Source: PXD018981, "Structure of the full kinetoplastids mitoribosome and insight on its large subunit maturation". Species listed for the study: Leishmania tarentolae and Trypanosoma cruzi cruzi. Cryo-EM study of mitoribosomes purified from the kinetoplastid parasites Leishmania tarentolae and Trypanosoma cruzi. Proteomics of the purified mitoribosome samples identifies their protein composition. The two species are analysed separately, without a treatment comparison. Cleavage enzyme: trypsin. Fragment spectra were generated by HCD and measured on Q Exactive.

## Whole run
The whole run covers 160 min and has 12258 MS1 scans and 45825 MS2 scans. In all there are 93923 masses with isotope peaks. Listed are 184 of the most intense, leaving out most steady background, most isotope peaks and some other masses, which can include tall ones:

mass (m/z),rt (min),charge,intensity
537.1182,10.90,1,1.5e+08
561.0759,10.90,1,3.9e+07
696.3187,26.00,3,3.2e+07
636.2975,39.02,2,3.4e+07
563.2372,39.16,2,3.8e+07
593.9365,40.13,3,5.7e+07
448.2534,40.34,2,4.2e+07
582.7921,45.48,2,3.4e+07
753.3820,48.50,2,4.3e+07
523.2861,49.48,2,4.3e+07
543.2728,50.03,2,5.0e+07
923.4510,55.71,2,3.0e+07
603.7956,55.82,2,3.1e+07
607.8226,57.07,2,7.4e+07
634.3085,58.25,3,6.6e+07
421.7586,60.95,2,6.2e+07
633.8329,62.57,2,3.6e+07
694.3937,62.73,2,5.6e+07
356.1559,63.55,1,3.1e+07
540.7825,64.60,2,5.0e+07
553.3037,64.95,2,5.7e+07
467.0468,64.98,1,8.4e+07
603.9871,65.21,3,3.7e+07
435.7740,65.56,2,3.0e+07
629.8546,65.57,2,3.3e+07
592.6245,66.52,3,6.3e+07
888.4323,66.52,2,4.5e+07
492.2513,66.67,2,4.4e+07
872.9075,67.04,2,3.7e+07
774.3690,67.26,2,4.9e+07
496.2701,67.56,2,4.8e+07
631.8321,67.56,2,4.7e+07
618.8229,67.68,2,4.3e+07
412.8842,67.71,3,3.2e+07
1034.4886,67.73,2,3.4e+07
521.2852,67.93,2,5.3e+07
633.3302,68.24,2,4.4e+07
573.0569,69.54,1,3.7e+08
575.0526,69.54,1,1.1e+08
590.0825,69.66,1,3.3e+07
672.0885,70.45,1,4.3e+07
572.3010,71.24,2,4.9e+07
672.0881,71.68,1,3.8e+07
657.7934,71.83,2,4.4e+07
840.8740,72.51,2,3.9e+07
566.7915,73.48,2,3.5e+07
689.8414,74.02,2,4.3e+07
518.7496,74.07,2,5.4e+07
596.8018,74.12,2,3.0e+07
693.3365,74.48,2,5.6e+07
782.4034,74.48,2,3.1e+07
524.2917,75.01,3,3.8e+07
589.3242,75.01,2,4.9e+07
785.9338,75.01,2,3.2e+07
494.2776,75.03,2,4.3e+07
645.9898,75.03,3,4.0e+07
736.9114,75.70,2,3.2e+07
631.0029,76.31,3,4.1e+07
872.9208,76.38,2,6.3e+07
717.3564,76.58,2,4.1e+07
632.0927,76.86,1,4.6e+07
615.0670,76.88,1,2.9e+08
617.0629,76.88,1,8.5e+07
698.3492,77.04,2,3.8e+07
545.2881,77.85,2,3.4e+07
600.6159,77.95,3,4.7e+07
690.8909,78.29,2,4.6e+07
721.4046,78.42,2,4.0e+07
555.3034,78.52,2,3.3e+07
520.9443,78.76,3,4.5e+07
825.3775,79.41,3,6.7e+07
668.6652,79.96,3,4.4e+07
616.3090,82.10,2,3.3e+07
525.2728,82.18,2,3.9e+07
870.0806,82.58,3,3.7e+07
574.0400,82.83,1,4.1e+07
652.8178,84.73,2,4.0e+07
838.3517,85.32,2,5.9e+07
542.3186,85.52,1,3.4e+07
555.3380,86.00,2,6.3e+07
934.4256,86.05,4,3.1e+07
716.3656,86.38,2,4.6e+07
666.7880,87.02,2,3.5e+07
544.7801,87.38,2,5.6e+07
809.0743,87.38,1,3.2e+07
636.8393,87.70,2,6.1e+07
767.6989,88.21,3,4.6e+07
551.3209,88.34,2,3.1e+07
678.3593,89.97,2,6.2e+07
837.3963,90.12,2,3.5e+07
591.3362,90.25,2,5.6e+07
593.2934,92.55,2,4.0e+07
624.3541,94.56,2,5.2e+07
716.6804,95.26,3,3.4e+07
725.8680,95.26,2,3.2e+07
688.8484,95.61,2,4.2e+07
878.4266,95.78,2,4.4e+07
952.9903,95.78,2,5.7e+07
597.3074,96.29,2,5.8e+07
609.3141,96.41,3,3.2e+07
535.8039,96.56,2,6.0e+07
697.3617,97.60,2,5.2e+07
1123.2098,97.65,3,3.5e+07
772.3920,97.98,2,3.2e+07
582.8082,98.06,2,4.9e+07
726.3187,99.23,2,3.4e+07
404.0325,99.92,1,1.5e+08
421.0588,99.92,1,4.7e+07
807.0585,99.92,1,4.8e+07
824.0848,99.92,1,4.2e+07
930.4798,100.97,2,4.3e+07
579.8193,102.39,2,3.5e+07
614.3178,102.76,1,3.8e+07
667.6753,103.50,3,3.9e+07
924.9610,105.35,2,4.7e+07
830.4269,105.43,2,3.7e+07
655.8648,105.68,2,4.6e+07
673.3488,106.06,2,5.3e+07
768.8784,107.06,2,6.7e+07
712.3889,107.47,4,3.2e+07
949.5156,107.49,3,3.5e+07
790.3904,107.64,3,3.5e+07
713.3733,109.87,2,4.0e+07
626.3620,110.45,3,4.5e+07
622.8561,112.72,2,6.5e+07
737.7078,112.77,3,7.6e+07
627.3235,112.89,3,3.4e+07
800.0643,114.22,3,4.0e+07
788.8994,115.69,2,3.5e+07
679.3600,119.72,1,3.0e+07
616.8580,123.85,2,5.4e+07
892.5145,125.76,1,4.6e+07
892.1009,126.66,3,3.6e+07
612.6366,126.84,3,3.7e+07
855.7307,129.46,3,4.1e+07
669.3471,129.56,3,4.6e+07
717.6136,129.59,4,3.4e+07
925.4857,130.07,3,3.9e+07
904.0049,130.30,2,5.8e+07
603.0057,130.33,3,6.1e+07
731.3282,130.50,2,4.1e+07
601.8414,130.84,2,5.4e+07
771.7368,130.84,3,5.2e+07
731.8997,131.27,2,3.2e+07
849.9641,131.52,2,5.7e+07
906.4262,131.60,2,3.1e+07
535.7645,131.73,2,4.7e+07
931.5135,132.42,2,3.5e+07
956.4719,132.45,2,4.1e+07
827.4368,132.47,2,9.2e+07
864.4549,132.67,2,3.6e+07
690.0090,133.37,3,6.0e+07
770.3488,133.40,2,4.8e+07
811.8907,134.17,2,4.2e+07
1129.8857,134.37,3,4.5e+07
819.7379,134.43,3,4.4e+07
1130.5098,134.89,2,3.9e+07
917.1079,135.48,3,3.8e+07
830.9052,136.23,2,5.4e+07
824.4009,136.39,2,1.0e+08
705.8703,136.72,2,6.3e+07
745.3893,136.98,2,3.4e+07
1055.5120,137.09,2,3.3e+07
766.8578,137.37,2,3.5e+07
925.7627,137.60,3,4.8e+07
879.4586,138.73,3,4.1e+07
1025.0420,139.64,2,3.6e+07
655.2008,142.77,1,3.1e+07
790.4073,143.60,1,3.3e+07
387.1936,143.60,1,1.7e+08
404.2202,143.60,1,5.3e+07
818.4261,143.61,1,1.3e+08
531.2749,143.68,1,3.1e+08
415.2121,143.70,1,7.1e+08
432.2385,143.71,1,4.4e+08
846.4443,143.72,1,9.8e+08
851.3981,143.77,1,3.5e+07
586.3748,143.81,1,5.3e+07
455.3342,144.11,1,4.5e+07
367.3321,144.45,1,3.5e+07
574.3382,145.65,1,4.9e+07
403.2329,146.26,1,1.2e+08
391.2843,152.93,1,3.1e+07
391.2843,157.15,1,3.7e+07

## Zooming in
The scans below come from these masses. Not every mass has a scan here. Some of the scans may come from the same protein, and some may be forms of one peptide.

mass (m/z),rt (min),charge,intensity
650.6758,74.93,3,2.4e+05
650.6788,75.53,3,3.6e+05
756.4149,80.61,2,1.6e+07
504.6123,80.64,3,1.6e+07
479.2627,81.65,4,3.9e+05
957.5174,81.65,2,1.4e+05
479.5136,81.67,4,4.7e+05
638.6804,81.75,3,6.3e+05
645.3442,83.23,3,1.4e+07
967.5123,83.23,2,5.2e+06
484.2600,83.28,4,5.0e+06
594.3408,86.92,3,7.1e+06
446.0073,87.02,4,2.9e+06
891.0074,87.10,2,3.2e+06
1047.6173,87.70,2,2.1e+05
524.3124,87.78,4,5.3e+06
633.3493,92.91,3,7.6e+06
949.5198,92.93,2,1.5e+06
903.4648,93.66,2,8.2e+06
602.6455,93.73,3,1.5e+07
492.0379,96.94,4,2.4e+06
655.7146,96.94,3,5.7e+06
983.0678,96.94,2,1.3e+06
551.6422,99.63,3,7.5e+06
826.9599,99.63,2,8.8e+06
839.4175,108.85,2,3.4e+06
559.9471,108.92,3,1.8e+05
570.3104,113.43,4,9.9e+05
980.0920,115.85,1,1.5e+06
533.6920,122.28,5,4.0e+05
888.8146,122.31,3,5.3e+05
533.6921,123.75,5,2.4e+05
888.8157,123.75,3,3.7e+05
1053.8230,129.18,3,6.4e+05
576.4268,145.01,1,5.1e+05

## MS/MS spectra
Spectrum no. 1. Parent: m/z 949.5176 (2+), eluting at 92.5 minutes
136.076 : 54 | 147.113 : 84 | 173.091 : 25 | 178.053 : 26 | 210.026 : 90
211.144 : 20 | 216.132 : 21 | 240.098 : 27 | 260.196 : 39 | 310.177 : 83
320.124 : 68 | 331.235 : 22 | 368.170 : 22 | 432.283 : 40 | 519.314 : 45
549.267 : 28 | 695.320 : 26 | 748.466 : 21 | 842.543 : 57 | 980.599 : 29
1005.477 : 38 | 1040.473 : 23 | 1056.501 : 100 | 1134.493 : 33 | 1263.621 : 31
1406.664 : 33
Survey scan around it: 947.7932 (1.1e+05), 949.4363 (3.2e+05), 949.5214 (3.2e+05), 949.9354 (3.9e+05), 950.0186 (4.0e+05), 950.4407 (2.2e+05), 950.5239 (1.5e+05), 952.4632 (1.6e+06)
Top hit: VMRFEQQHPLLSTALK
Assignment confidence: fairly confident
Protein: Uncharacterized protein (LtaPh_2005600, A0A640KEI6)
Interpreted peaks: y1 at 147.11, y2 at 260.20, y3 at 331.24, y4 at 432.28, y5 at 519.31, y8 at 842.54, b8 at 1056.50

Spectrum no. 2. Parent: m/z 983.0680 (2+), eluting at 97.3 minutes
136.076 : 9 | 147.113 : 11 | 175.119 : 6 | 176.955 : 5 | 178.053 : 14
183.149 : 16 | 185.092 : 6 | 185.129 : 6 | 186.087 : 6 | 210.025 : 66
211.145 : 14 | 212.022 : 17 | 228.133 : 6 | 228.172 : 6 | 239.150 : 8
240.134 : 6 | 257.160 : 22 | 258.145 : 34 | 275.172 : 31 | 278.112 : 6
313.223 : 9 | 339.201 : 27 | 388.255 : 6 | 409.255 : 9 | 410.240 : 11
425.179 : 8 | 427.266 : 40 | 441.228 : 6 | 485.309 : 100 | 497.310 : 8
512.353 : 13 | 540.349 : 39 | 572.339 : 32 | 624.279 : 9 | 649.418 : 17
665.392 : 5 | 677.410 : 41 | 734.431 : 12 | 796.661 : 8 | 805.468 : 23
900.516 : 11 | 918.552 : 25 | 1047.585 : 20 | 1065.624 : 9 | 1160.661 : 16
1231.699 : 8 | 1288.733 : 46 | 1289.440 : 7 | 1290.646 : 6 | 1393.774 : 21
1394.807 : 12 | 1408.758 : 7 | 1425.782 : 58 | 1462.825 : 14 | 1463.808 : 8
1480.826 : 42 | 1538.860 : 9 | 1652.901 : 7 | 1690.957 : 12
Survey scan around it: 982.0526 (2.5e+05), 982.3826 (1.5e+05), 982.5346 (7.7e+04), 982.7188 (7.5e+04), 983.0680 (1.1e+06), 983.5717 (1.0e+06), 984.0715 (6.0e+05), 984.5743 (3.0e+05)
Top hit: ALKNIHGAIFTNLSPIQK
Assignment confidence: confident
Protein: Uncharacterized protein (LtaPh_2005600, A0A640KEI6)
Interpreted peaks: y1 at 147.11, int. PI-CO at 183.15, int. SP at 185.09, b2 at 185.13, int. PI at 211.15, int. NI at 228.13, y2-H2O at 257.16, y2-NH3 at 258.15, y2 at 275.17, b3 at 313.22, int. PIQ at 339.20, y3 at 388.26, b4-H2O at 409.26, b4-NH3 at 410.24, b4 at 427.27, y4 at 485.31, a5 at 512.35, b5 at 540.35, y5 at 572.34, a6 at 649.42, b6 at 677.41, b7 at 734.43, b8 at 805.47, y8 at 900.52, b9 at 918.55, y9 at 1047.59, b10 at 1065.62, y10 at 1160.66, y11 at 1231.70, y12 at 1288.73, y13-NH3 at 1408.76, y13 at 1425.78, b14-H2O at 1462.83, b14-NH3 at 1463.81, b14 at 1480.83, y14 at 1538.86, y15 at 1652.90, b16 at 1690.96

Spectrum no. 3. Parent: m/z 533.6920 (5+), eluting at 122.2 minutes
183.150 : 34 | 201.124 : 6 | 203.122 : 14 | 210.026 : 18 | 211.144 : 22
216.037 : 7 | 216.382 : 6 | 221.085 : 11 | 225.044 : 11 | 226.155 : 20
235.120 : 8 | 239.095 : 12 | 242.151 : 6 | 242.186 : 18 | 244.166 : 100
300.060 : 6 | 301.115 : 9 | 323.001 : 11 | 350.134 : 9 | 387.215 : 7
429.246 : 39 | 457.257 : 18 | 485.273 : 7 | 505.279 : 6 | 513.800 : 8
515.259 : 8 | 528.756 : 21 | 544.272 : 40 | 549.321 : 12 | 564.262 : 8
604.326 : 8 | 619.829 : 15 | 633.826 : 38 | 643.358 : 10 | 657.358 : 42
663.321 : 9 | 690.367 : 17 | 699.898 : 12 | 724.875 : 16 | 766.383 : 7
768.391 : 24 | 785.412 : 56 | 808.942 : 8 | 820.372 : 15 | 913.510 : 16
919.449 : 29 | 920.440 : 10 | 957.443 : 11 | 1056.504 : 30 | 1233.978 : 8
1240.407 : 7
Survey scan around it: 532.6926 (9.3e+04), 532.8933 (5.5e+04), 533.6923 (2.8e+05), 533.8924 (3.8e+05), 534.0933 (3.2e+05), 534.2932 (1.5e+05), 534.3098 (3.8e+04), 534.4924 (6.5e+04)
Top hit: VMRFEQQHPLLSTALKQLDGQPK
Assignment confidence: confident
Protein: Uncharacterized protein (LtaPh_2005600, A0A640KEI6)
Interpreted peaks: int. PL-CO at 183.15, int. LS at 201.12, a2 at 203.12, int. PL at 211.14, y2-H2O at 226.16, int. HP at 235.12, int. QL at 242.15, int. LK at 242.19, y2 at 244.17, int. DGQ at 301.12, b3 at 387.22, y4 at 429.25, y8++ at 457.26, int. KQLD at 485.27, y9++ at 513.80, b8++ at 528.76, y5 at 544.27, y10++ at 549.32, int. MRFE at 564.26, b10++ at 633.83, y12++ at 643.36, y6 at 657.36, b5 at 663.32, b11++ at 690.37, y13++ at 699.90, b12-H2O++ at 724.88, y7-NH3 at 768.39, y7 at 785.41, y8 at 913.51, b7 at 919.45, b8 at 1056.50

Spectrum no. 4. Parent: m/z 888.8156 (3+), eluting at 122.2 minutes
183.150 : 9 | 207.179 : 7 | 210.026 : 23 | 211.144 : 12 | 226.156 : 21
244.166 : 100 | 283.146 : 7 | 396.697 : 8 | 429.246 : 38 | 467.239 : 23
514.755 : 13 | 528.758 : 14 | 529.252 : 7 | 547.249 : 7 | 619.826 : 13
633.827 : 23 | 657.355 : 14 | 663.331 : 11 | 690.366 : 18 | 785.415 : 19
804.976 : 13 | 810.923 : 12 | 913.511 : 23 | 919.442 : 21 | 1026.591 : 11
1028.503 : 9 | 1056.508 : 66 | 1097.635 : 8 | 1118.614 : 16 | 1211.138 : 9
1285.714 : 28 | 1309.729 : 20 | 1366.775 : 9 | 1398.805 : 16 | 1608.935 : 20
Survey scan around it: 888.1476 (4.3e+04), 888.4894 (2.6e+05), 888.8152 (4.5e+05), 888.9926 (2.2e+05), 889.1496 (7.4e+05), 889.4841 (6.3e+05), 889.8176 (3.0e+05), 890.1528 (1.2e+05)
The same neutral mass as scan 3, in a different charge state and at about the same time. The peaks in common include scan 3's b8++, b10++, b11++, y2, y4, y6, y7 and y8.
Top hit: VMRFEQQHPLLSTALKQLDGQPK
Assignment confidence: confident
Protein: Uncharacterized protein (LtaPh_2005600, A0A640KEI6)
Interpreted peaks: int. PL-CO at 183.15, int. PL at 211.14, y2-H2O at 226.16, y2 at 244.17, y4 at 429.25, b8++ at 528.76, b10++ at 633.83, y6 at 657.36, b5 at 663.33, b11++ at 690.37, y7 at 785.42, y15++ at 804.98, b14-H2O++ at 810.92, y8 at 913.51, b7 at 919.44, y9 at 1026.59, b8 at 1056.51, y10 at 1097.64, b19++ at 1118.61, b21++ at 1211.14, y12 at 1285.71, y13 at 1398.81, y15 at 1608.94

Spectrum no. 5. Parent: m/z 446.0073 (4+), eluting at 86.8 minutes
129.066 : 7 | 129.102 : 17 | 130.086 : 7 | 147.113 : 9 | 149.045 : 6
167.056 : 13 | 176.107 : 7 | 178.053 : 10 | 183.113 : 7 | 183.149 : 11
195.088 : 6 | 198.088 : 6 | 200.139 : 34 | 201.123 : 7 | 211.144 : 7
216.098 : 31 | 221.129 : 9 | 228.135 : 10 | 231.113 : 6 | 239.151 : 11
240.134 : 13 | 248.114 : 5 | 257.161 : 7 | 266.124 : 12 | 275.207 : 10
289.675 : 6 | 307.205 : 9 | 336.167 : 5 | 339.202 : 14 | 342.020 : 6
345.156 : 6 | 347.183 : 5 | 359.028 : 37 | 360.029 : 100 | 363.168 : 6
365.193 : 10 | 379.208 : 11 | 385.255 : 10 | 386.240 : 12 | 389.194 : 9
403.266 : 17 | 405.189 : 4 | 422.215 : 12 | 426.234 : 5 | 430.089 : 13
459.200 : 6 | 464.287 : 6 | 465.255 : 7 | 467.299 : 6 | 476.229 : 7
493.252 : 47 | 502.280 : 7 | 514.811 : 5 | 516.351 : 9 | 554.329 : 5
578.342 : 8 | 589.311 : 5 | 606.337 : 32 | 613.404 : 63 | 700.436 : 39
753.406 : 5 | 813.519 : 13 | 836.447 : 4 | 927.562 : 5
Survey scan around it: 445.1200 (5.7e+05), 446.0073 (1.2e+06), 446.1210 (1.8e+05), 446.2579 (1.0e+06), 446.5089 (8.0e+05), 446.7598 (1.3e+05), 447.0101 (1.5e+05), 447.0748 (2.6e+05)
Top hit: NIHGAIFTNLSPIQKK
Assignment confidence: confident
Protein: Uncharacterized protein (LtaPh_2005600, A0A640KEI6)
Interpreted peaks: int. GA at 129.07, y1-H2O at 129.10, y1-NH3 at 130.09, y1 at 147.11, int. LS-H2O at 183.11, int. PI-CO at 183.15, int. HG at 195.09, int. TN-H2O at 198.09, a2 at 200.14, int. LS at 201.12, int. PI at 211.14, int. TN at 216.10, b2 at 228.14, int. QK at 257.16, int. HGA at 266.12, y2 at 275.21, y5++ at 307.21, int. PIQ at 339.20, int. FTN-H2O at 345.16, b3-H2O at 347.18, int. FTN at 363.17, b3 at 365.19, int. IHGA at 379.21, y3-H2O at 385.26, y3-NH3 at 386.24, y3 at 403.27, b4-NH3 at 405.19, b4 at 422.22, int. SPIQ at 426.23, y8++ at 464.29, a5 at 465.26, int. PIQK at 467.30, b5-NH3 at 476.23, b5 at 493.25, y9++ at 514.81, y4 at 516.35, a6 at 578.34, b6-NH3 at 589.31, b6 at 606.34, y5 at 613.40, y6 at 700.44, b7 at 753.41, y7 at 813.52, b8-H2O at 836.45, y8 at 927.56

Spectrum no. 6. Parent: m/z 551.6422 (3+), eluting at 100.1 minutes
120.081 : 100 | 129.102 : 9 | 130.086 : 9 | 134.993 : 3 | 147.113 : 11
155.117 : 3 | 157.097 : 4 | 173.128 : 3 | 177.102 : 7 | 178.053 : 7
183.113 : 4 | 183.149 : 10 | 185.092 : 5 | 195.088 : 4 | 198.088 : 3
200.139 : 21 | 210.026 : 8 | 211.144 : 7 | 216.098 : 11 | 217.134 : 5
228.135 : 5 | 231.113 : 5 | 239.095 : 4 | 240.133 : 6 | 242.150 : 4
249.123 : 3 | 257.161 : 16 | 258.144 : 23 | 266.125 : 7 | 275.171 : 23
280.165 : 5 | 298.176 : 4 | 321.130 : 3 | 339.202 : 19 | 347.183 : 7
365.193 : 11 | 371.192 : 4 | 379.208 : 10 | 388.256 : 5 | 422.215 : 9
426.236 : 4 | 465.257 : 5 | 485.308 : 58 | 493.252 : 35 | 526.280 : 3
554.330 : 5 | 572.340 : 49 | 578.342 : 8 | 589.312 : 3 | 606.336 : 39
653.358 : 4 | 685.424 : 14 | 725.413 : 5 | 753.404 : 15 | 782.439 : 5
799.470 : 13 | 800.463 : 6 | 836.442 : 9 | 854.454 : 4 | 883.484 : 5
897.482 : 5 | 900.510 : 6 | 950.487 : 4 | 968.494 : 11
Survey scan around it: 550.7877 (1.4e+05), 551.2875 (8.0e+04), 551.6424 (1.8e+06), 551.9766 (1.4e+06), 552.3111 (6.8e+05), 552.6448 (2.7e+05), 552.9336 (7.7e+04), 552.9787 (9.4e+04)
Compared with scan 5, the neutral mass is about 128.10 Da lighter. Shared peaks include that scan's b2, b3, b4, b5, b6, b7 and y1. Shifted by that mass: scan 5's y3 to 275.17 (y2 here), y4 to 388.26 (y3 here), y5 to 485.31 (y4 here), y6 to 572.34 (y5 here), y7 to 685.42 (y6 here).
Top hit: NIHGAIFTNLSPIQK
Assignment confidence: confident
Protein: Uncharacterized protein (LtaPh_2005600, A0A640KEI6)
Interpreted peaks: Imm-F at 120.08, y1-H2O at 129.10, y1-NH3 at 130.09, y1 at 147.11, int. SP-CO at 157.10, int. PI-CO at 183.15, int. SP at 185.09, int. HG at 195.09, int. TN-H2O at 198.09, a2 at 200.14, int. PI at 211.14, int. TN at 216.10, b2 at 228.14, int. FT-H2O at 231.11, int. IQ at 242.15, int. FT at 249.12, y2-H2O at 257.16, y2-NH3 at 258.14, int. HGA at 266.13, y2 at 275.17, int. LSP-H2O at 280.17, int. LSP at 298.18, int. PIQ at 339.20, b3-H2O at 347.18, b3 at 365.19, int. IHGA at 379.21, y3 at 388.26, b4 at 422.22, int. SPIQ at 426.24, a5 at 465.26, y4 at 485.31, b5 at 493.25, y5-H2O at 554.33, y5 at 572.34, a6 at 578.34, b6-NH3 at 589.31, b6 at 606.34, y6 at 685.42, a7 at 725.41, b7 at 753.40, y7-NH3 at 782.44, y7 at 799.47, b8-H2O at 836.44, b8 at 854.45, y8-NH3 at 883.48, y8 at 900.51, b9-H2O at 950.49, b9 at 968.49

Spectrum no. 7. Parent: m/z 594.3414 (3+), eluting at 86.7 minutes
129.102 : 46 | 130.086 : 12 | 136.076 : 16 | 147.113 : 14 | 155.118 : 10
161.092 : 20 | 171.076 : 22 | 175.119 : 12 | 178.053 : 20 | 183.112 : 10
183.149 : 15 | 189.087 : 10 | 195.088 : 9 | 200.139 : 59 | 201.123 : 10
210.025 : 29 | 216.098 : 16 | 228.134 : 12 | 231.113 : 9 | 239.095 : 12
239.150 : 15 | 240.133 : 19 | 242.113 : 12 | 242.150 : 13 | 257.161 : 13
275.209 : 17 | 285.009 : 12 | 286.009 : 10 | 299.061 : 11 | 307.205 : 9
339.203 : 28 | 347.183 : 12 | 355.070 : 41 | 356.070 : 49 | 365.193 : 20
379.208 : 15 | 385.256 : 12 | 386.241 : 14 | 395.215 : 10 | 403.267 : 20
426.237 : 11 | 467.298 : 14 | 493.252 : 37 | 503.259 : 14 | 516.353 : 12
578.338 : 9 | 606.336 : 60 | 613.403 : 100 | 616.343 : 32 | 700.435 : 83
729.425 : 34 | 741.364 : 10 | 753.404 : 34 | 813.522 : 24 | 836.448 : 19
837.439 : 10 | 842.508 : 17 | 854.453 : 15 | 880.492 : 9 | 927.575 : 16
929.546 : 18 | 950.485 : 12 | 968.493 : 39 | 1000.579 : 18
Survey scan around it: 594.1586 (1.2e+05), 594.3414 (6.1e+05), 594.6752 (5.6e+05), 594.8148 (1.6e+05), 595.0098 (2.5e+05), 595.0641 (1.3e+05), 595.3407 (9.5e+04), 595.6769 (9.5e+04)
Same neutral mass as scan 5, at another charge and at about the same time. Shared peaks include scan 5's y1, y2, y3, y4, y5, y5++, y6 and y7.
Top hit: NIHGAIFTNLSPIQKK
Assignment confidence: confident
Protein: Uncharacterized protein (LtaPh_2005600, A0A640KEI6)
Interpreted peaks: y1-H2O at 129.10, y1-NH3 at 130.09, y1 at 147.11, int. LS-H2O at 183.11, int. HG at 195.09, a2 at 200.14, int. LS at 201.12, int. TN at 216.10, b2 at 228.13, int. IQ at 242.15, int. QK at 257.16, y2 at 275.21, y5++ at 307.21, int. PIQ at 339.20, b3-H2O at 347.18, b3 at 365.19, int. IHGA at 379.21, y3-H2O at 385.26, y3-NH3 at 386.24, y3 at 403.27, int. SPIQ at 426.24, int. PIQK at 467.30, b5 at 493.25, y4 at 516.35, a6 at 578.34, b6 at 606.34, y5 at 613.40, y6 at 700.44, b7 at 753.40, y7 at 813.52, b8-H2O at 836.45, b8 at 854.45, b9-H2O at 950.49, b9 at 968.49
Probable co-eluting peptide: TSASLLLQEAR (2+, m/z 594.83): y1 at 175.12, b2 at 189.09, y4 at 503.26, y5 at 616.34, y6 at 729.43, y7 at 842.51, y8 at 929.55, y9 at 1000.58

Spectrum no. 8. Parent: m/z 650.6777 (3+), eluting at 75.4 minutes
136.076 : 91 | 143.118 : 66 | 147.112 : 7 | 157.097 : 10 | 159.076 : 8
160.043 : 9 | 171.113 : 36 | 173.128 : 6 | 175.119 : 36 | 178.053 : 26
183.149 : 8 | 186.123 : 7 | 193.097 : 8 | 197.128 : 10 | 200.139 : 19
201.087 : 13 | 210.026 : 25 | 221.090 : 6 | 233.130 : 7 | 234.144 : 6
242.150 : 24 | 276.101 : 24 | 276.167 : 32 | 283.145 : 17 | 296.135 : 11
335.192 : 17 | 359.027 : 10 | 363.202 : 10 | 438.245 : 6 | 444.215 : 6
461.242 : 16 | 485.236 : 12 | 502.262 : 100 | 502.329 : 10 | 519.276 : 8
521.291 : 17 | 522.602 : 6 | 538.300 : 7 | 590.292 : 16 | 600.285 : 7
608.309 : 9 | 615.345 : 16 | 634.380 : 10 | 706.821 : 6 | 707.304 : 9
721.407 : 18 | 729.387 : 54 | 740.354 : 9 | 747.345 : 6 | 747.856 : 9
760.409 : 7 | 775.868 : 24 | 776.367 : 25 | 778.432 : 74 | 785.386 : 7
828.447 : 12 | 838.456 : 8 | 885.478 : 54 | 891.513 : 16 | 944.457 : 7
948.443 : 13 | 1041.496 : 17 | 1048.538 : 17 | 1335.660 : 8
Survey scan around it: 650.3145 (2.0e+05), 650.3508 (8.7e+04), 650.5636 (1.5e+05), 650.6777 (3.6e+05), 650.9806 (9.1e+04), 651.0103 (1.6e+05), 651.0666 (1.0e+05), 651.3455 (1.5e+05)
Top hit: KKQEQM[Oxidation]LYGVNIPETR
Assignment confidence: confident
Protein: Uncharacterized protein (LtaPh_2005600, A0A640KEI6)
Interpreted peaks: Imm-Y at 136.08, y1 at 175.12, y2 at 276.17, y4-NH3 at 485.24, y4 at 502.26, y5 at 615.35, y6 at 729.39, y7 at 828.45, y8 at 885.48, y9 at 1048.54, b11 at 1335.66

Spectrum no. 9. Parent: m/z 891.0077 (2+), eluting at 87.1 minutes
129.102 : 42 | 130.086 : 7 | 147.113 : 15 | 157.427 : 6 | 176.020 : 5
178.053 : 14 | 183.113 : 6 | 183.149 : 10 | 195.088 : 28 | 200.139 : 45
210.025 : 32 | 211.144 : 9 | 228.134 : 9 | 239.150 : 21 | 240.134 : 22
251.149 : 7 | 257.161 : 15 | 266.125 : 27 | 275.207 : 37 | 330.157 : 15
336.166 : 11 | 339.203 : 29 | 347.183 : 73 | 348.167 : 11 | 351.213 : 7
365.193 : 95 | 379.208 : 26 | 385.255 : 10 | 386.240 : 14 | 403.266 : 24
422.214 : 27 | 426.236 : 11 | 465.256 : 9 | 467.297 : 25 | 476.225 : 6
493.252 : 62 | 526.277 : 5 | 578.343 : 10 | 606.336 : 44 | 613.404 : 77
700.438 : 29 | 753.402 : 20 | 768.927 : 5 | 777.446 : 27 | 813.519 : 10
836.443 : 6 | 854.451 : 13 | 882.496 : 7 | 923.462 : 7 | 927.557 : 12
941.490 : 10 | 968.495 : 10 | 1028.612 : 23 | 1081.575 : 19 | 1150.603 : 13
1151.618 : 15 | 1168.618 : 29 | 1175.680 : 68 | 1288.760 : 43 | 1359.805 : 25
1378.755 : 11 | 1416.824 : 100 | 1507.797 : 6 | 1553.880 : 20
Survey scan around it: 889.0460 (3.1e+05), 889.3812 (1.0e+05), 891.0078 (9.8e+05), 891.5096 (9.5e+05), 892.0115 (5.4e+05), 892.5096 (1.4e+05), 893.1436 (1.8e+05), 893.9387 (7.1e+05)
The same neutral mass as scan 5, in a different charge state and at about the same time. Recurring here: scan 5's b7, y1, y2, y3, y5, y6, y7 and y8.
Top hit: NIHGAIFTNLSPIQKK
Assignment confidence: confident
Protein: Uncharacterized protein (LtaPh_2005600, A0A640KEI6)
Interpreted peaks: y1-H2O at 129.10, y1-NH3 at 130.09, y1 at 147.11, int. PI-CO at 183.15, int. HG at 195.09, a2 at 200.14, int. PI at 211.14, b2 at 228.13, int. IH at 251.15, int. QK at 257.16, int. HGA at 266.13, y2 at 275.21, int. PIQ at 339.20, b3-H2O at 347.18, b3-NH3 at 348.17, b3 at 365.19, int. IHGA at 379.21, y3-H2O at 385.26, y3-NH3 at 386.24, y3 at 403.27, b4 at 422.21, int. SPIQ at 426.24, a5 at 465.26, int. PIQK at 467.30, b5-NH3 at 476.23, b5 at 493.25, a6 at 578.34, b6 at 606.34, y5 at 613.40, y6 at 700.44, b7 at 753.40, y14-NH3++ at 768.93, y14++ at 777.45, y7 at 813.52, b8-H2O at 836.44, b8 at 854.45, precursor-NH3++ at 882.50, y8 at 927.56, b9 at 968.50, y9 at 1028.61, b10 at 1081.58, b11-H2O at 1150.60, b11 at 1168.62, y10 at 1175.68, y11 at 1288.76, y12 at 1359.81, b13 at 1378.76, y13 at 1416.82, y14 at 1553.88

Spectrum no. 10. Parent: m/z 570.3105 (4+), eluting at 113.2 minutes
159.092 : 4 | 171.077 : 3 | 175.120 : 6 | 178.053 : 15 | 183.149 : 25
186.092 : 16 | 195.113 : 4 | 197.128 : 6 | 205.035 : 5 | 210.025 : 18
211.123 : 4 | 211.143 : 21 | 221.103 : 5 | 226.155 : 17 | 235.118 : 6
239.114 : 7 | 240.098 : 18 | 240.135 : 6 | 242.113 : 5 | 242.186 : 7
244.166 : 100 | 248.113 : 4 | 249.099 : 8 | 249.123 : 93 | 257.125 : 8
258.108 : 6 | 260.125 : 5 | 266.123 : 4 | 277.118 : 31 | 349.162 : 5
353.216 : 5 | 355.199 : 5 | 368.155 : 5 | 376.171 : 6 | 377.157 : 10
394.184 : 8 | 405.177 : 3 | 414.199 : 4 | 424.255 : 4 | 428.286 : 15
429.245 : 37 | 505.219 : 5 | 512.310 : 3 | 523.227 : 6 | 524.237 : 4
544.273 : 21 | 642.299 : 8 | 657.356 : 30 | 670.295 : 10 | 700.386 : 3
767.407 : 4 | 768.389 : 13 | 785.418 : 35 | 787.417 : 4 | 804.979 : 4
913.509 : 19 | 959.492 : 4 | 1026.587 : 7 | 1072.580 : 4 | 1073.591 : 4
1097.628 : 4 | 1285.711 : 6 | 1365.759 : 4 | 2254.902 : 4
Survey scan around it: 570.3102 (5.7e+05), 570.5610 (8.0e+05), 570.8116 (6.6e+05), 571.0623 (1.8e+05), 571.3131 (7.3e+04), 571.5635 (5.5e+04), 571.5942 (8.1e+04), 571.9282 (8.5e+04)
Relative to scan 3, this peptide measures about 386.21 Da lighter. The peaks in common include scan 3's y2, y4, y5, y6, y7 and y8. Shifted by that mass: that scan's b5 to 277.12 (b2 here), b8 to 670.30 (b5 here).
Top hit: FEQQHPLLSTALKQLDGQPK
Assignment confidence: confident
Protein: Uncharacterized protein (LtaPh_2005600, A0A640KEI6)
Interpreted peaks: int. PL-CO at 183.15, int. PL at 211.14, y2-H2O at 226.16, int. HP at 235.12, int. EQ-H2O at 240.10, int. STA-H2O at 242.11, int. LK at 242.19, y2 at 244.17, a2 at 249.12, int. QQ at 257.13, int. EQ at 258.11, int. STA at 260.13, int. QH at 266.12, b2 at 277.12, y3-NH3 at 355.20, int. QQH at 394.18, b3 at 405.18, int. QLDG at 414.20, y4 at 429.25, int. PLLST at 512.31, int. EQQH at 523.23, y5 at 544.27, a5 at 642.30, y6 at 657.36, b5 at 670.30, y7-H2O at 767.41, y7-NH3 at 768.39, y7 at 785.42, y8 at 913.51, y9 at 1026.59, y10 at 1097.63, y12 at 1285.71

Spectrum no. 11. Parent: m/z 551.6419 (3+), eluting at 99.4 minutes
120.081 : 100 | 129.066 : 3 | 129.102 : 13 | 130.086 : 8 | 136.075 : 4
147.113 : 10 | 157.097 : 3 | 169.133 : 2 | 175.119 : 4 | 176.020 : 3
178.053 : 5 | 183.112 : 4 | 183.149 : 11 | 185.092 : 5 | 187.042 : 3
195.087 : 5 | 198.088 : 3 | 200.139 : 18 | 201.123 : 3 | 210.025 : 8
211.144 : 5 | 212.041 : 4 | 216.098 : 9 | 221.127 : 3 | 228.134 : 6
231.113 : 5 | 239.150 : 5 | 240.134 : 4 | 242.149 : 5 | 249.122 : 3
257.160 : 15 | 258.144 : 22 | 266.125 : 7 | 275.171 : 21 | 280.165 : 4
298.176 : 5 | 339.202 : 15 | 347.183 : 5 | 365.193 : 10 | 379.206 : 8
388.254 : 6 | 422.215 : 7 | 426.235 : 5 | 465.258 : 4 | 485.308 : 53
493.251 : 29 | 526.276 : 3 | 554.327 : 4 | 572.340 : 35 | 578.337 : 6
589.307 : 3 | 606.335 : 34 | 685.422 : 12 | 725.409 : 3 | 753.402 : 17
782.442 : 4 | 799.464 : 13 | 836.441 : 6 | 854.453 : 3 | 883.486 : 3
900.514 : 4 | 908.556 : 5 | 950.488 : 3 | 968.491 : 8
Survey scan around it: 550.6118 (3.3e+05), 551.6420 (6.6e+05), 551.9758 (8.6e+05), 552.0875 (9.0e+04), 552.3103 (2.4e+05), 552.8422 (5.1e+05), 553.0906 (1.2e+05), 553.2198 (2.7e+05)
The same precursor as scan 6. Shared peaks include scan 6's y1, y2, y3, y4, y5, y6, y7 and y8.
Top hit: NIHGAIFTNLSPIQK
Assignment confidence: confident
Protein: Uncharacterized protein (LtaPh_2005600, A0A640KEI6)
Interpreted peaks: Imm-F at 120.08, int. GA at 129.07, y1-H2O at 129.10, y1-NH3 at 130.09, y1 at 147.11, int. SP-CO at 157.10, int. LS-H2O at 183.11, int. PI-CO at 183.15, int. SP at 185.09, int. HG at 195.09, int. TN-H2O at 198.09, a2 at 200.14, int. LS at 201.12, int. PI at 211.14, int. TN at 216.10, int. FT-CO at 221.13, b2 at 228.13, int. FT-H2O at 231.11, int. IQ at 242.15, int. FT at 249.12, y2-H2O at 257.16, y2-NH3 at 258.14, int. HGA at 266.13, y2 at 275.17, int. LSP-H2O at 280.17, int. LSP at 298.18, int. PIQ at 339.20, b3-H2O at 347.18, b3 at 365.19, int. IHGA at 379.21, y3 at 388.25, b4 at 422.22, int. SPIQ at 426.24, a5 at 465.26, y4 at 485.31, b5 at 493.25, y5-H2O at 554.33, y5 at 572.34, a6 at 578.34, b6-NH3 at 589.31, b6 at 606.34, y6 at 685.42, a7 at 725.41, b7 at 753.40, y7-NH3 at 782.44, y7 at 799.46, b8-H2O at 836.44, b8 at 854.45, y8-NH3 at 883.49, y8 at 900.51, b9-H2O at 950.49, b9 at 968.49

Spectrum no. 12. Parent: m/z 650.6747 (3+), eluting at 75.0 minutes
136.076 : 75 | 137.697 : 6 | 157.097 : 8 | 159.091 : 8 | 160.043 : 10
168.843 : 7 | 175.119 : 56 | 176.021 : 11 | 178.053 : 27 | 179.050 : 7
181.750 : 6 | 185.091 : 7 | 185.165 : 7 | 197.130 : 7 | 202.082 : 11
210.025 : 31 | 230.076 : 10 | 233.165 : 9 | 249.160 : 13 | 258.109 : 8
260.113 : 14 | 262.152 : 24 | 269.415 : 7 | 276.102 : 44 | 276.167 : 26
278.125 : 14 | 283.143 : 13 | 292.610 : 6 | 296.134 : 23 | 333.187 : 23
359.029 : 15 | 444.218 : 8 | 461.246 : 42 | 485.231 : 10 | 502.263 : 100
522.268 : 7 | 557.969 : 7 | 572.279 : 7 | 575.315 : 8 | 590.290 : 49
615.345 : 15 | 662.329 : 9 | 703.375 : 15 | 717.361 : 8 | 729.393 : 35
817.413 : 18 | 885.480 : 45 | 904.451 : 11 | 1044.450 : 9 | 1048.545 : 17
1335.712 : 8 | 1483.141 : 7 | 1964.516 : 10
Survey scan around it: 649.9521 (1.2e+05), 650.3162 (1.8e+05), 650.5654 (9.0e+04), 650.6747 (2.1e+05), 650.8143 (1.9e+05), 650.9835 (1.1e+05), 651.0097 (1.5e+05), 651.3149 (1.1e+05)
The same precursor as scan 8 and at about the same time. Recurring here: that scan's y1, y2, y4, y5, y6, y8 and y9.
Top hit: KKQEQM[Oxidation]LYGVNIPETR
Assignment confidence: fairly confident
Protein: Uncharacterized protein (LtaPh_2005600, A0A640KEI6)
Interpreted peaks: Imm-Y at 136.08, y1 at 175.12, y2 at 276.17, y4-NH3 at 485.23, y4 at 502.26, y5 at 615.35, y6 at 729.39, y8 at 885.48, y9 at 1048.55
Probable co-eluting peptide: ASHPTSVHKWSYPSESNLEQASR (4+, m/z 650.31): y2 at 262.15, b3 at 296.13, y3 at 333.19, y4 at 461.25, y5 at 590.29, y6 at 703.38, y7 at 817.41, y8 at 904.45

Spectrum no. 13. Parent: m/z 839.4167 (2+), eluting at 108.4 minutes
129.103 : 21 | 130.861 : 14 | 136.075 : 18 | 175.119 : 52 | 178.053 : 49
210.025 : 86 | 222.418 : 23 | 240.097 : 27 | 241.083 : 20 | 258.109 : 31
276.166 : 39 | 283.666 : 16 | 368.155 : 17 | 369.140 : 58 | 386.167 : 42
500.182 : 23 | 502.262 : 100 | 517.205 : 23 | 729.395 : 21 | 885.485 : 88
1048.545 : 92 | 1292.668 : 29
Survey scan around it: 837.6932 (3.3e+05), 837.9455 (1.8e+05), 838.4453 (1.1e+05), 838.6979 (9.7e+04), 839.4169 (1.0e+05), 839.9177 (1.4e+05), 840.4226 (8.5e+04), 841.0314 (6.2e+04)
Compared with scan 12, this peptide measures about 272.18 Da lighter. Recurring here: that scan's y1, y2, y4, y6, y8 and y9.
Top hit: QEQMLYGVNIPETR
Assignment confidence: confident
Protein: Uncharacterized protein (LtaPh_2005600, A0A640KEI6)
Interpreted peaks: Imm-Y at 136.08, y1 at 175.12, b2-H2O at 240.10, b2-NH3 at 241.08, b2 at 258.11, y2 at 276.17, b3-H2O at 368.16, b3-NH3 at 369.14, b3 at 386.17, b4-NH3 at 500.18, y4 at 502.26, b4 at 517.21, y6 at 729.40, y8 at 885.49, y9 at 1048.55, y11 at 1292.67

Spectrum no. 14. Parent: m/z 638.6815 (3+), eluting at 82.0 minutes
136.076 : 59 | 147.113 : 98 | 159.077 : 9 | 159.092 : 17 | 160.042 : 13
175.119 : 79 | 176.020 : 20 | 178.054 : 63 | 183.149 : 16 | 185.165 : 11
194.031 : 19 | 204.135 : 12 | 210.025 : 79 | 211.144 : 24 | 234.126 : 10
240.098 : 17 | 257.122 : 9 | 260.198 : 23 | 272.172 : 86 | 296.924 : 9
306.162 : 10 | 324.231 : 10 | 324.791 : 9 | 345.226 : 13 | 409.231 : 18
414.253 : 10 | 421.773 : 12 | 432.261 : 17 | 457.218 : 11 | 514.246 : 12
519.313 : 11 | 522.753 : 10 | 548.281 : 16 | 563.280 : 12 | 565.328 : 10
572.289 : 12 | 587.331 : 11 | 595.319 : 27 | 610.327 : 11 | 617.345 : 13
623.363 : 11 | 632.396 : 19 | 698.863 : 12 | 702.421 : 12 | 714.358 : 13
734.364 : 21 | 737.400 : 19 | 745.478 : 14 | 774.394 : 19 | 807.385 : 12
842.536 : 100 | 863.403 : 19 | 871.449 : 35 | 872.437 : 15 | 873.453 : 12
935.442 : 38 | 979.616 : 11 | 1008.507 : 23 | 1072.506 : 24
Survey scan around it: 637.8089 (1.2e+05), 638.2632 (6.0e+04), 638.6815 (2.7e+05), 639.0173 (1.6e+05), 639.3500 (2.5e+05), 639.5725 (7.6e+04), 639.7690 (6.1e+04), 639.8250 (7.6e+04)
Relative to scan 1, this peptide measures about 16.00 Da heavier. Shared peaks include that scan's y1, y2, y5 and y8. Moved by the same mass: that scan's b8 to 1072.51.
Top hit: VM[Oxidation]RFEQQHPLLSTALK
Assignment confidence: confident
Protein: Uncharacterized protein (LtaPh_2005600, A0A640KEI6)
Interpreted peaks: y1 at 147.11, y2 at 260.20, int. PLL at 324.23, y8++ at 421.77, y5 at 519.31, precursor-CH4SO+++ at 617.35, y6 at 632.40, y7 at 745.48, b6 at 807.39, y8 at 842.54, b7-CH4SO at 871.45, b7 at 935.44, b8-CH4SO at 1008.51, b8 at 1072.51

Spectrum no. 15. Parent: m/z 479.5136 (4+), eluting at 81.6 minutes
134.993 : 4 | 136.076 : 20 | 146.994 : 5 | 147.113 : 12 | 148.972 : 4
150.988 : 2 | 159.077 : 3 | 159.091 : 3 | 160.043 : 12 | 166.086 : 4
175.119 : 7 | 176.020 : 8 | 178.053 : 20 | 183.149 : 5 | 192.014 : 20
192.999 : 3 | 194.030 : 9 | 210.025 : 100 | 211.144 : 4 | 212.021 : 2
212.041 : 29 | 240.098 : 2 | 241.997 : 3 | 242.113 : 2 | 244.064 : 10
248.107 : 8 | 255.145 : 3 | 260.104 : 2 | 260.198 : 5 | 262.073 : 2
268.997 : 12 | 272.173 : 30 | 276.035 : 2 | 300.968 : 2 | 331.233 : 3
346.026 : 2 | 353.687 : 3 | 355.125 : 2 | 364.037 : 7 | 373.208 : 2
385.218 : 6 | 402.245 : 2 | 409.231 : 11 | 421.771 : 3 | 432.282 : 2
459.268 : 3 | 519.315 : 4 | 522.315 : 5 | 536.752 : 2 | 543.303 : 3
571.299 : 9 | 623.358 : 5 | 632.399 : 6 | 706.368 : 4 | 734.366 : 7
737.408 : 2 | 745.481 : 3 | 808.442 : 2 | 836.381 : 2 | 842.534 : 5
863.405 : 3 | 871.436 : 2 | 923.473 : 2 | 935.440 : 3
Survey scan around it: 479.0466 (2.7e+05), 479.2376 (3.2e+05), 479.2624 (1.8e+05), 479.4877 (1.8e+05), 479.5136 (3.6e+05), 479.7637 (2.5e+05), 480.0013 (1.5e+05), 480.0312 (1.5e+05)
Top hit: VM[Oxidation]RFEQQHPLLSTALK picked at isotope +1
Assignment confidence: fairly confident
Protein: Uncharacterized protein (LtaPh_2005600, A0A640KEI6)
Interpreted peaks: y1 at 147.11, y2 at 260.20, y3 at 331.23, y8++ at 421.77, y4 at 432.28, y5 at 519.32, b8++ at 536.75, y6 at 632.40, y7 at 745.48, y8 at 842.53, b7 at 935.44

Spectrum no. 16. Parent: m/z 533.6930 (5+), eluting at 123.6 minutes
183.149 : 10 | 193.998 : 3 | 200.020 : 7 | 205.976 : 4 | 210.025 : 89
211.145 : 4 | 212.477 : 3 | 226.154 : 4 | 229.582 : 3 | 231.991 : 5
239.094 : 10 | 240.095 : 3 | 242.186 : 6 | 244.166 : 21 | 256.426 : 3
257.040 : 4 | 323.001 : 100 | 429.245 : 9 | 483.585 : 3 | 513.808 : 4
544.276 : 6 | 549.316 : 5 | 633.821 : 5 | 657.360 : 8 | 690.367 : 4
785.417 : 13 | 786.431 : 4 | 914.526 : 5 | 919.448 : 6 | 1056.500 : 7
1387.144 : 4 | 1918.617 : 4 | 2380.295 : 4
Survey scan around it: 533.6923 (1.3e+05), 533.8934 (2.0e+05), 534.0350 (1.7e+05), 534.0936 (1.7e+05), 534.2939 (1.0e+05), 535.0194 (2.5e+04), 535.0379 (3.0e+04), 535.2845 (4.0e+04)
The same neutral mass as scan 4, at another charge. Shared peaks include scan 4's b7, b8, b10++, b11++, y2, y4, y6 and y7.
Top hit: VMRFEQQHPLLSTALKQLDGQPK
Assignment confidence: confident
Protein: Uncharacterized protein (LtaPh_2005600, A0A640KEI6)
Interpreted peaks: y2-H2O at 226.15, y2 at 244.17, y4 at 429.25, y9++ at 513.81, y5 at 544.28, y10++ at 549.32, b10++ at 633.82, y6 at 657.36, b11++ at 690.37, y7 at 785.42, b7 at 919.45, b8 at 1056.50

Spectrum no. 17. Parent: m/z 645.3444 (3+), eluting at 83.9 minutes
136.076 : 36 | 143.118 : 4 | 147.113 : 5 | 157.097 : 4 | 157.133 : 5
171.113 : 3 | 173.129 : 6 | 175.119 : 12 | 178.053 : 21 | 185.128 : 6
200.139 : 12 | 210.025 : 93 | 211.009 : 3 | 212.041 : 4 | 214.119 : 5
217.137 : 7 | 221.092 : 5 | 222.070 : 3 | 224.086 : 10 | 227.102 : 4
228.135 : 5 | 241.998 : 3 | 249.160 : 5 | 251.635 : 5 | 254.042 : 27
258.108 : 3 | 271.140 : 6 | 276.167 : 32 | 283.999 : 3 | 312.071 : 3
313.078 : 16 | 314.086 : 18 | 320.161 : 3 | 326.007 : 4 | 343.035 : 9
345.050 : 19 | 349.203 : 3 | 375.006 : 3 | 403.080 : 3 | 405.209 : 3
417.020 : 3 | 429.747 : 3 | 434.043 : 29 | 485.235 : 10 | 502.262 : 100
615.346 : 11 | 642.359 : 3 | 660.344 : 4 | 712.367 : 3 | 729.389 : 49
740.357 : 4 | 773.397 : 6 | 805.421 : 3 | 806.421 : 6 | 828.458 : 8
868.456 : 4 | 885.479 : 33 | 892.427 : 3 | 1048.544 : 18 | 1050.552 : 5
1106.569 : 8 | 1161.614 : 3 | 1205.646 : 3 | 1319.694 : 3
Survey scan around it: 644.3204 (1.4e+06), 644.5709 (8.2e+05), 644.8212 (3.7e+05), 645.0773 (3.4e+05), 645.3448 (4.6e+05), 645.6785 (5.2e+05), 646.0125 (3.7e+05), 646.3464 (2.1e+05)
Compared with scan 12, the neutral mass is about 15.99 Da lighter. Recurring here: scan 12's y1, y2, y4, y5, y6, y8 and y9.
Top hit: KKQEQMLYGVNIPETR
Assignment confidence: confident
Protein: Uncharacterized protein (LtaPh_2005600, A0A640KEI6)
Interpreted peaks: Imm-Y at 136.08, int. GV at 157.10, y1 at 175.12, int. NI-CO at 200.14, int. VN at 214.12, int. YG at 221.09, int. PE at 227.10, int. NI at 228.14, y4++ at 251.64, int. QE at 258.11, int. GVN at 271.14, y2 at 276.17, int. YGV at 320.16, y3 at 405.21, y4-NH3 at 485.24, y4 at 502.26, y5 at 615.35, b5 at 642.36, b11++ at 660.34, y6-NH3 at 712.37, y6 at 729.39, b6 at 773.40, y7 at 828.46, y8 at 885.48, y9 at 1048.54, b9 at 1106.57, b10 at 1205.65

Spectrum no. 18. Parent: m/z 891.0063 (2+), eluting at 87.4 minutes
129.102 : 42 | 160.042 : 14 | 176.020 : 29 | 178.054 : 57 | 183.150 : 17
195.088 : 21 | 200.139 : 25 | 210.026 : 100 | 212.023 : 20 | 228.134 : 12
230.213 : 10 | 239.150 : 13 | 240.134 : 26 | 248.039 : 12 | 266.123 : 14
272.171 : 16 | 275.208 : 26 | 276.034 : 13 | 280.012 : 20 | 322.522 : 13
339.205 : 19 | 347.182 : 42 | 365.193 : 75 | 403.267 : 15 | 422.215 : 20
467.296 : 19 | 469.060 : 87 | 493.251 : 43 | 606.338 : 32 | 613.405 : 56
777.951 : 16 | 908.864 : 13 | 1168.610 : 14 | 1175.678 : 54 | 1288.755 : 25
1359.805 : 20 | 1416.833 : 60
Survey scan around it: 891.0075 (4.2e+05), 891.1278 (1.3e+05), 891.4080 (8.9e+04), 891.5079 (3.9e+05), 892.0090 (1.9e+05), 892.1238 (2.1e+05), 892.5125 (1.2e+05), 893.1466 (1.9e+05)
The same neutral mass as scan 5, at another charge. Shared peaks include scan 5's b2, b3, b4, b5, b6, y2, y3 and y5.
Top hit: NIHGAIFTNLSPIQKK
Assignment confidence: confident
Protein: Uncharacterized protein (LtaPh_2005600, A0A640KEI6)
Interpreted peaks: y1-H2O at 129.10, int. HG at 195.09, a2 at 200.14, b2 at 228.13, int. HGA at 266.12, y2 at 275.21, int. PIQ at 339.21, b3-H2O at 347.18, b3 at 365.19, y3 at 403.27, b4 at 422.22, int. PIQK at 467.30, b5 at 493.25, b6 at 606.34, y5 at 613.41, b11 at 1168.61, y10 at 1175.68, y11 at 1288.76, y12 at 1359.81, y13 at 1416.83

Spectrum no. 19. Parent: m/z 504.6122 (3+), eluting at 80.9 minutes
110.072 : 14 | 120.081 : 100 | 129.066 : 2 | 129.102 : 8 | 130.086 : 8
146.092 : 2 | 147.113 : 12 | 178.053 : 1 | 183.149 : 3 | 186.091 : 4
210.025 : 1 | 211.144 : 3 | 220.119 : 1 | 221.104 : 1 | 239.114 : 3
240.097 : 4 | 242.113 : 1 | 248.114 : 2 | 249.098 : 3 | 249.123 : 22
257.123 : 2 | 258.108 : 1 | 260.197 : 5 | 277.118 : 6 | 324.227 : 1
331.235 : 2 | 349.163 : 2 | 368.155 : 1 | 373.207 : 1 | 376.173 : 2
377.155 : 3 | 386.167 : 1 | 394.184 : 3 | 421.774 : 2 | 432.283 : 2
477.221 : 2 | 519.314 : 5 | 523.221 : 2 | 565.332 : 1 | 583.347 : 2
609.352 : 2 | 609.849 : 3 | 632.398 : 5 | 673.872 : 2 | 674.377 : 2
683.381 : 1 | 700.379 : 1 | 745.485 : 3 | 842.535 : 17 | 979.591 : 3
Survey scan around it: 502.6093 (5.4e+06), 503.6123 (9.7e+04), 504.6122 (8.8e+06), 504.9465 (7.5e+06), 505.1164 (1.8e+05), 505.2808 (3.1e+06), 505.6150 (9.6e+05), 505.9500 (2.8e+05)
Relative to scan 1, this peptide measures about 386.21 Da lighter. The peaks in common include that scan's y1, y2, y3, y4, y5 and y8.
Top hit: FEQQHPLLSTALK
Assignment confidence: confident
Protein: Uncharacterized protein (LtaPh_2005600, A0A640KEI6)
Interpreted peaks: Imm-H at 110.07, Imm-F at 120.08, y1-H2O at 129.10, y1-NH3 at 130.09, y1 at 147.11, int. PL-CO at 183.15, int. PL at 211.14, int. EQ-H2O at 240.10, a2 at 249.12, int. QQ at 257.12, int. EQ at 258.11, y2 at 260.20, b2 at 277.12, int. PLL at 324.23, y3 at 331.24, int. EQQ-H2O at 368.16, int. LSTA at 373.21, int. EQQ at 386.17, int. QQH at 394.18, y8++ at 421.77, y4 at 432.28, y5 at 519.31, int. PLLSTA at 583.35, y11-H2O++ at 609.35, y11-NH3++ at 609.85, y6 at 632.40, y12-H2O++ at 673.87, y12-H2O++ isotope at 674.38, y7 at 745.49, y8 at 842.54, y9 at 979.59

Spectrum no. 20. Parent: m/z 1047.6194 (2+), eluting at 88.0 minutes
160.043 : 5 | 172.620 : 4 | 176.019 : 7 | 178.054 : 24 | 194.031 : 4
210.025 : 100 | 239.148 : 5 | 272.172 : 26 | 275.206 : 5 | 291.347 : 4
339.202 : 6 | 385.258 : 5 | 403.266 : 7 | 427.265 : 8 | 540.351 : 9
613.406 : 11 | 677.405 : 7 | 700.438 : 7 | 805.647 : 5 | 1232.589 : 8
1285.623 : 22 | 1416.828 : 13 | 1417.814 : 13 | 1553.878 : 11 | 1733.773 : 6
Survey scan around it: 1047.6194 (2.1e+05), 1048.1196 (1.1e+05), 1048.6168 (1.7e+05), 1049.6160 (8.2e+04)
Top hit: ALKNIHGAIFTNLSPIQKK picked at isotope +1
Assignment confidence: fairly confident
Protein: Uncharacterized protein (LtaPh_2005600, A0A640KEI6)
Interpreted peaks: y2 at 275.21, int. PIQ at 339.20, y3-H2O at 385.26, y3 at 403.27, b4 at 427.27, b5 at 540.35, y5 at 613.41, b6 at 677.41, y6 at 700.44, y13 at 1416.83, y14 at 1553.88

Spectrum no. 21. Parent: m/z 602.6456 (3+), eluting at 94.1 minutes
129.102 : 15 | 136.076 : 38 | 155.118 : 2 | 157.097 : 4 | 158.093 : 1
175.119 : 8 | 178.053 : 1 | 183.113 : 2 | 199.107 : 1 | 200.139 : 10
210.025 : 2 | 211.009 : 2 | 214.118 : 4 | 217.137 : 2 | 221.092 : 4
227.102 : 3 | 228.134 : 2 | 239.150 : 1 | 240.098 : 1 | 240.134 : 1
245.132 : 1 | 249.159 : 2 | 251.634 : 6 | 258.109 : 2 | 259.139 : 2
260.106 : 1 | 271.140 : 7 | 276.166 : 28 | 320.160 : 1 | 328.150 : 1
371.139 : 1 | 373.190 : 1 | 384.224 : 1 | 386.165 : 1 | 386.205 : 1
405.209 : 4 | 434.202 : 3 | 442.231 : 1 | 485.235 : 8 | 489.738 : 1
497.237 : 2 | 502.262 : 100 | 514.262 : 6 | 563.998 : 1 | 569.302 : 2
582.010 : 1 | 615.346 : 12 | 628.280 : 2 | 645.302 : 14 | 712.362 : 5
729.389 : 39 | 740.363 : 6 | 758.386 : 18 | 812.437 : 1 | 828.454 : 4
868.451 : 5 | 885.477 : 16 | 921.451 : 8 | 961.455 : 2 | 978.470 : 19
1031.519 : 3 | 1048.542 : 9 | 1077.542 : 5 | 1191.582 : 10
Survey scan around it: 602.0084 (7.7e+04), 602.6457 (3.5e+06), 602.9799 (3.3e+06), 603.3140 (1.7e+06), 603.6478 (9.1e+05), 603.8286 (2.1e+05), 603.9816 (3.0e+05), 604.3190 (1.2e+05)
Compared with scan 13, the neutral mass is about 128.10 Da heavier. Shared peaks include that scan's y1, y2, y4, y6, y8 and y9. Moved by the same mass: scan 13's b2 to 386.21 (b3 here), b3 to 514.26 (b4 here), b4 to 645.30 (b5 here).
Top hit: KQEQMLYGVNIPETR
Assignment confidence: confident
Protein: Uncharacterized protein (LtaPh_2005600, A0A640KEI6)
Interpreted peaks: int. GV-CO at 129.10, Imm-Y at 136.08, int. GV at 157.10, y1-NH3 at 158.09, y1 at 175.12, int. PE-CO at 199.11, int. NI-CO at 200.14, int. VN at 214.12, int. ML-CO at 217.14, int. YG at 221.09, int. PE at 227.10, int. NI at 228.13, b2-H2O at 239.15, int. QE-H2O at 240.10, b2-NH3 at 240.13, int. ML at 245.13, y4++ at 251.63, int. QE at 258.11, y2-NH3 at 259.14, int. QM at 260.11, int. GVN at 271.14, y2 at 276.17, int. YGV at 320.16, int. PET at 328.15, int. QML at 373.19, int. GVNI at 384.22, int. QEQ at 386.17, b3 at 386.21, y3 at 405.21, int. YGVN at 434.20, y4-NH3 at 485.24, b8++ at 489.74, b4-NH3 at 497.24, y4 at 502.26, b4 at 514.26, y5 at 615.35, b5-NH3 at 628.28, b5 at 645.30, y6-NH3 at 712.36, y6 at 729.39, b6 at 758.39, y7 at 828.45, y8-NH3 at 868.45, y8 at 885.48, b7 at 921.45, b8 at 978.47, y9-NH3 at 1031.52, y9 at 1048.54, b9 at 1077.54, b10 at 1191.58

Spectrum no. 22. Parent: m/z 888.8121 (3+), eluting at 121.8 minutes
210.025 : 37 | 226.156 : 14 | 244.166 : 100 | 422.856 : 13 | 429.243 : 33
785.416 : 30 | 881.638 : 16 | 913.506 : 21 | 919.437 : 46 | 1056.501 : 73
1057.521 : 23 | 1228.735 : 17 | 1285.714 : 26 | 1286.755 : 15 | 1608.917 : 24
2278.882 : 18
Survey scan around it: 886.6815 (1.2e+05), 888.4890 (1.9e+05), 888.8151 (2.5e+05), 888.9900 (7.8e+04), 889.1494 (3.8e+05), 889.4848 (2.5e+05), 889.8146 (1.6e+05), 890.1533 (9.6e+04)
Same neutral mass as scan 3, at another charge and at about the same time. The peaks in common include scan 3's b7, b8, y2, y4, y7 and y8.
Top hit: VMRFEQQHPLLSTALKQLDGQPK
Assignment confidence: fairly confident
Protein: Uncharacterized protein (LtaPh_2005600, A0A640KEI6)
Interpreted peaks: y2-H2O at 226.16, y2 at 244.17, y4 at 429.24, y7 at 785.42, y8 at 913.51, b7 at 919.44, b8 at 1056.50, y12 at 1285.71, y15 at 1608.92

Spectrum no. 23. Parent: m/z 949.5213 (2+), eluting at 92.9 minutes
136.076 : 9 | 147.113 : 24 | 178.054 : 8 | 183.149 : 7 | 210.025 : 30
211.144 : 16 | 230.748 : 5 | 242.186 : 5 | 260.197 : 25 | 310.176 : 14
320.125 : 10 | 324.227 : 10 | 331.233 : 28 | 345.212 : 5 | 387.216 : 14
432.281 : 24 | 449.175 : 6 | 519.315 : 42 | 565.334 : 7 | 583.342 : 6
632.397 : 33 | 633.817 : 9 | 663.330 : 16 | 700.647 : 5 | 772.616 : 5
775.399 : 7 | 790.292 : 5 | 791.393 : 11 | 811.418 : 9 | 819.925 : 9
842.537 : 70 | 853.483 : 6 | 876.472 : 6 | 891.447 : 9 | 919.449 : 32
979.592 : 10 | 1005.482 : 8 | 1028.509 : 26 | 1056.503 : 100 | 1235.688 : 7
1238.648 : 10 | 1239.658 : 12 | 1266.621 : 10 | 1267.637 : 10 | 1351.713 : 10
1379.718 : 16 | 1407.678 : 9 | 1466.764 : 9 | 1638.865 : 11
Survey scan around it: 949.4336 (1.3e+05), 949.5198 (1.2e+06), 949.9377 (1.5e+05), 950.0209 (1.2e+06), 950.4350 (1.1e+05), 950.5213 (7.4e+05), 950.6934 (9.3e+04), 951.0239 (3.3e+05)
Same precursor as scan 1 and at about the same time. The peaks in common include that scan's b8, y1, y2, y3, y4, y5 and y8.
Top hit: VMRFEQQHPLLSTALK
Assignment confidence: confident
Protein: Uncharacterized protein (LtaPh_2005600, A0A640KEI6)
Interpreted peaks: y1 at 147.11, int. PL-CO at 183.15, int. PL at 211.14, y2-H2O at 242.19, y2 at 260.20, int. PLL at 324.23, y3 at 331.23, b3 at 387.22, y4 at 432.28, y5 at 519.32, int. PLLSTA at 583.34, y6 at 632.40, b10++ at 633.82, b5 at 663.33, b13-H2O++ at 775.40, b6 at 791.39, b14-NH3++ at 811.42, b14++ at 819.93, y8 at 842.54, b15++ at 876.47, a7 at 891.45, b7 at 919.45, y9 at 979.59, a8 at 1028.51, b8 at 1056.50, y11 at 1235.69, a10 at 1238.65, a10 isotope at 1239.66, b10 at 1266.62, b11 at 1379.72, b12 at 1466.76, b14 at 1638.87

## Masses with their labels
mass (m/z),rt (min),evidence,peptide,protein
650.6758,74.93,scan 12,KKQEQM[Oxidation]LYGVNIPETR,Uncharacterized protein (A0A640KEI6)
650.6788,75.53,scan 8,KKQEQM[Oxidation]LYGVNIPETR,Uncharacterized protein (A0A640KEI6)
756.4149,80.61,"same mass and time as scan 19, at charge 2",FEQQHPLLSTALK,Uncharacterized protein (A0A640KEI6)
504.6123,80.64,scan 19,FEQQHPLLSTALK,Uncharacterized protein (A0A640KEI6)
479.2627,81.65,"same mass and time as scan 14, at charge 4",VM[Oxidation]RFEQQHPLLSTALK,Uncharacterized protein (A0A640KEI6)
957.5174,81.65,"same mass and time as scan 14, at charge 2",VM[Oxidation]RFEQQHPLLSTALK,Uncharacterized protein (A0A640KEI6)
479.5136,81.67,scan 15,VM[Oxidation]RFEQQHPLLSTALK picked at isotope +1,Uncharacterized protein (A0A640KEI6)
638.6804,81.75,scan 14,VM[Oxidation]RFEQQHPLLSTALK,Uncharacterized protein (A0A640KEI6)
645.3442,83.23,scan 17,KKQEQMLYGVNIPETR,Uncharacterized protein (A0A640KEI6)
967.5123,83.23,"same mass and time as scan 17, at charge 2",KKQEQMLYGVNIPETR,Uncharacterized protein (A0A640KEI6)
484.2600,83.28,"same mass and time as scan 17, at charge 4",KKQEQMLYGVNIPETR,Uncharacterized protein (A0A640KEI6)
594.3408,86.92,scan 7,NIHGAIFTNLSPIQKK,Uncharacterized protein (A0A640KEI6)
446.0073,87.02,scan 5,NIHGAIFTNLSPIQKK,Uncharacterized protein (A0A640KEI6)
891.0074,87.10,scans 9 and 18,NIHGAIFTNLSPIQKK,Uncharacterized protein (A0A640KEI6)
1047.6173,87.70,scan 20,ALKNIHGAIFTNLSPIQKK picked at isotope +1,Uncharacterized protein (A0A640KEI6)
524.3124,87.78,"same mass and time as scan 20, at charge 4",ALKNIHGAIFTNLSPIQKK picked at isotope +1,Uncharacterized protein (A0A640KEI6)
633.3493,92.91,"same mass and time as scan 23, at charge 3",VMRFEQQHPLLSTALK,Uncharacterized protein (A0A640KEI6)
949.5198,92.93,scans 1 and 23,VMRFEQQHPLLSTALK,Uncharacterized protein (A0A640KEI6)
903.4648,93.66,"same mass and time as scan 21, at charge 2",KQEQMLYGVNIPETR,Uncharacterized protein (A0A640KEI6)
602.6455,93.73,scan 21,KQEQMLYGVNIPETR,Uncharacterized protein (A0A640KEI6)
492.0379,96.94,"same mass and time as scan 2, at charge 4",ALKNIHGAIFTNLSPIQK,Uncharacterized protein (A0A640KEI6)
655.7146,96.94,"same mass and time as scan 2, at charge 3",ALKNIHGAIFTNLSPIQK,Uncharacterized protein (A0A640KEI6)
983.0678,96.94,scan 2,ALKNIHGAIFTNLSPIQK,Uncharacterized protein (A0A640KEI6)
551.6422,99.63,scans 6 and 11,NIHGAIFTNLSPIQK,Uncharacterized protein (A0A640KEI6)
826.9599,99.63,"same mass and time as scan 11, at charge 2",NIHGAIFTNLSPIQK,Uncharacterized protein (A0A640KEI6)
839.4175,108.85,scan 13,QEQMLYGVNIPETR,Uncharacterized protein (A0A640KEI6)
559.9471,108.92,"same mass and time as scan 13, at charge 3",QEQMLYGVNIPETR,Uncharacterized protein (A0A640KEI6)
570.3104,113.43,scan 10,FEQQHPLLSTALKQLDGQPK,Uncharacterized protein (A0A640KEI6)
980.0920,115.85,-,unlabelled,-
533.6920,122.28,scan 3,VMRFEQQHPLLSTALKQLDGQPK,Uncharacterized protein (A0A640KEI6)
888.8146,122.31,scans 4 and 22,VMRFEQQHPLLSTALKQLDGQPK,Uncharacterized protein (A0A640KEI6)
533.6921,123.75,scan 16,VMRFEQQHPLLSTALKQLDGQPK,Uncharacterized protein (A0A640KEI6)
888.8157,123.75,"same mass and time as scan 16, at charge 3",VMRFEQQHPLLSTALKQLDGQPK,Uncharacterized protein (A0A640KEI6)
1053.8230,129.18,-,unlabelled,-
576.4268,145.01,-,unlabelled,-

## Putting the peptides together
- Scans 1, 2, 3, 4, 5, 6, 7, 8, 9, 10, 11, 12, 13, 14, 15, 16, 17, 18, 19, 20, 21, 22 and 23: 11 peptides of Uncharacterized protein (LtaPh_2005600, A0A640KEI6). These scans cover residues 95-151 of its 429 residues.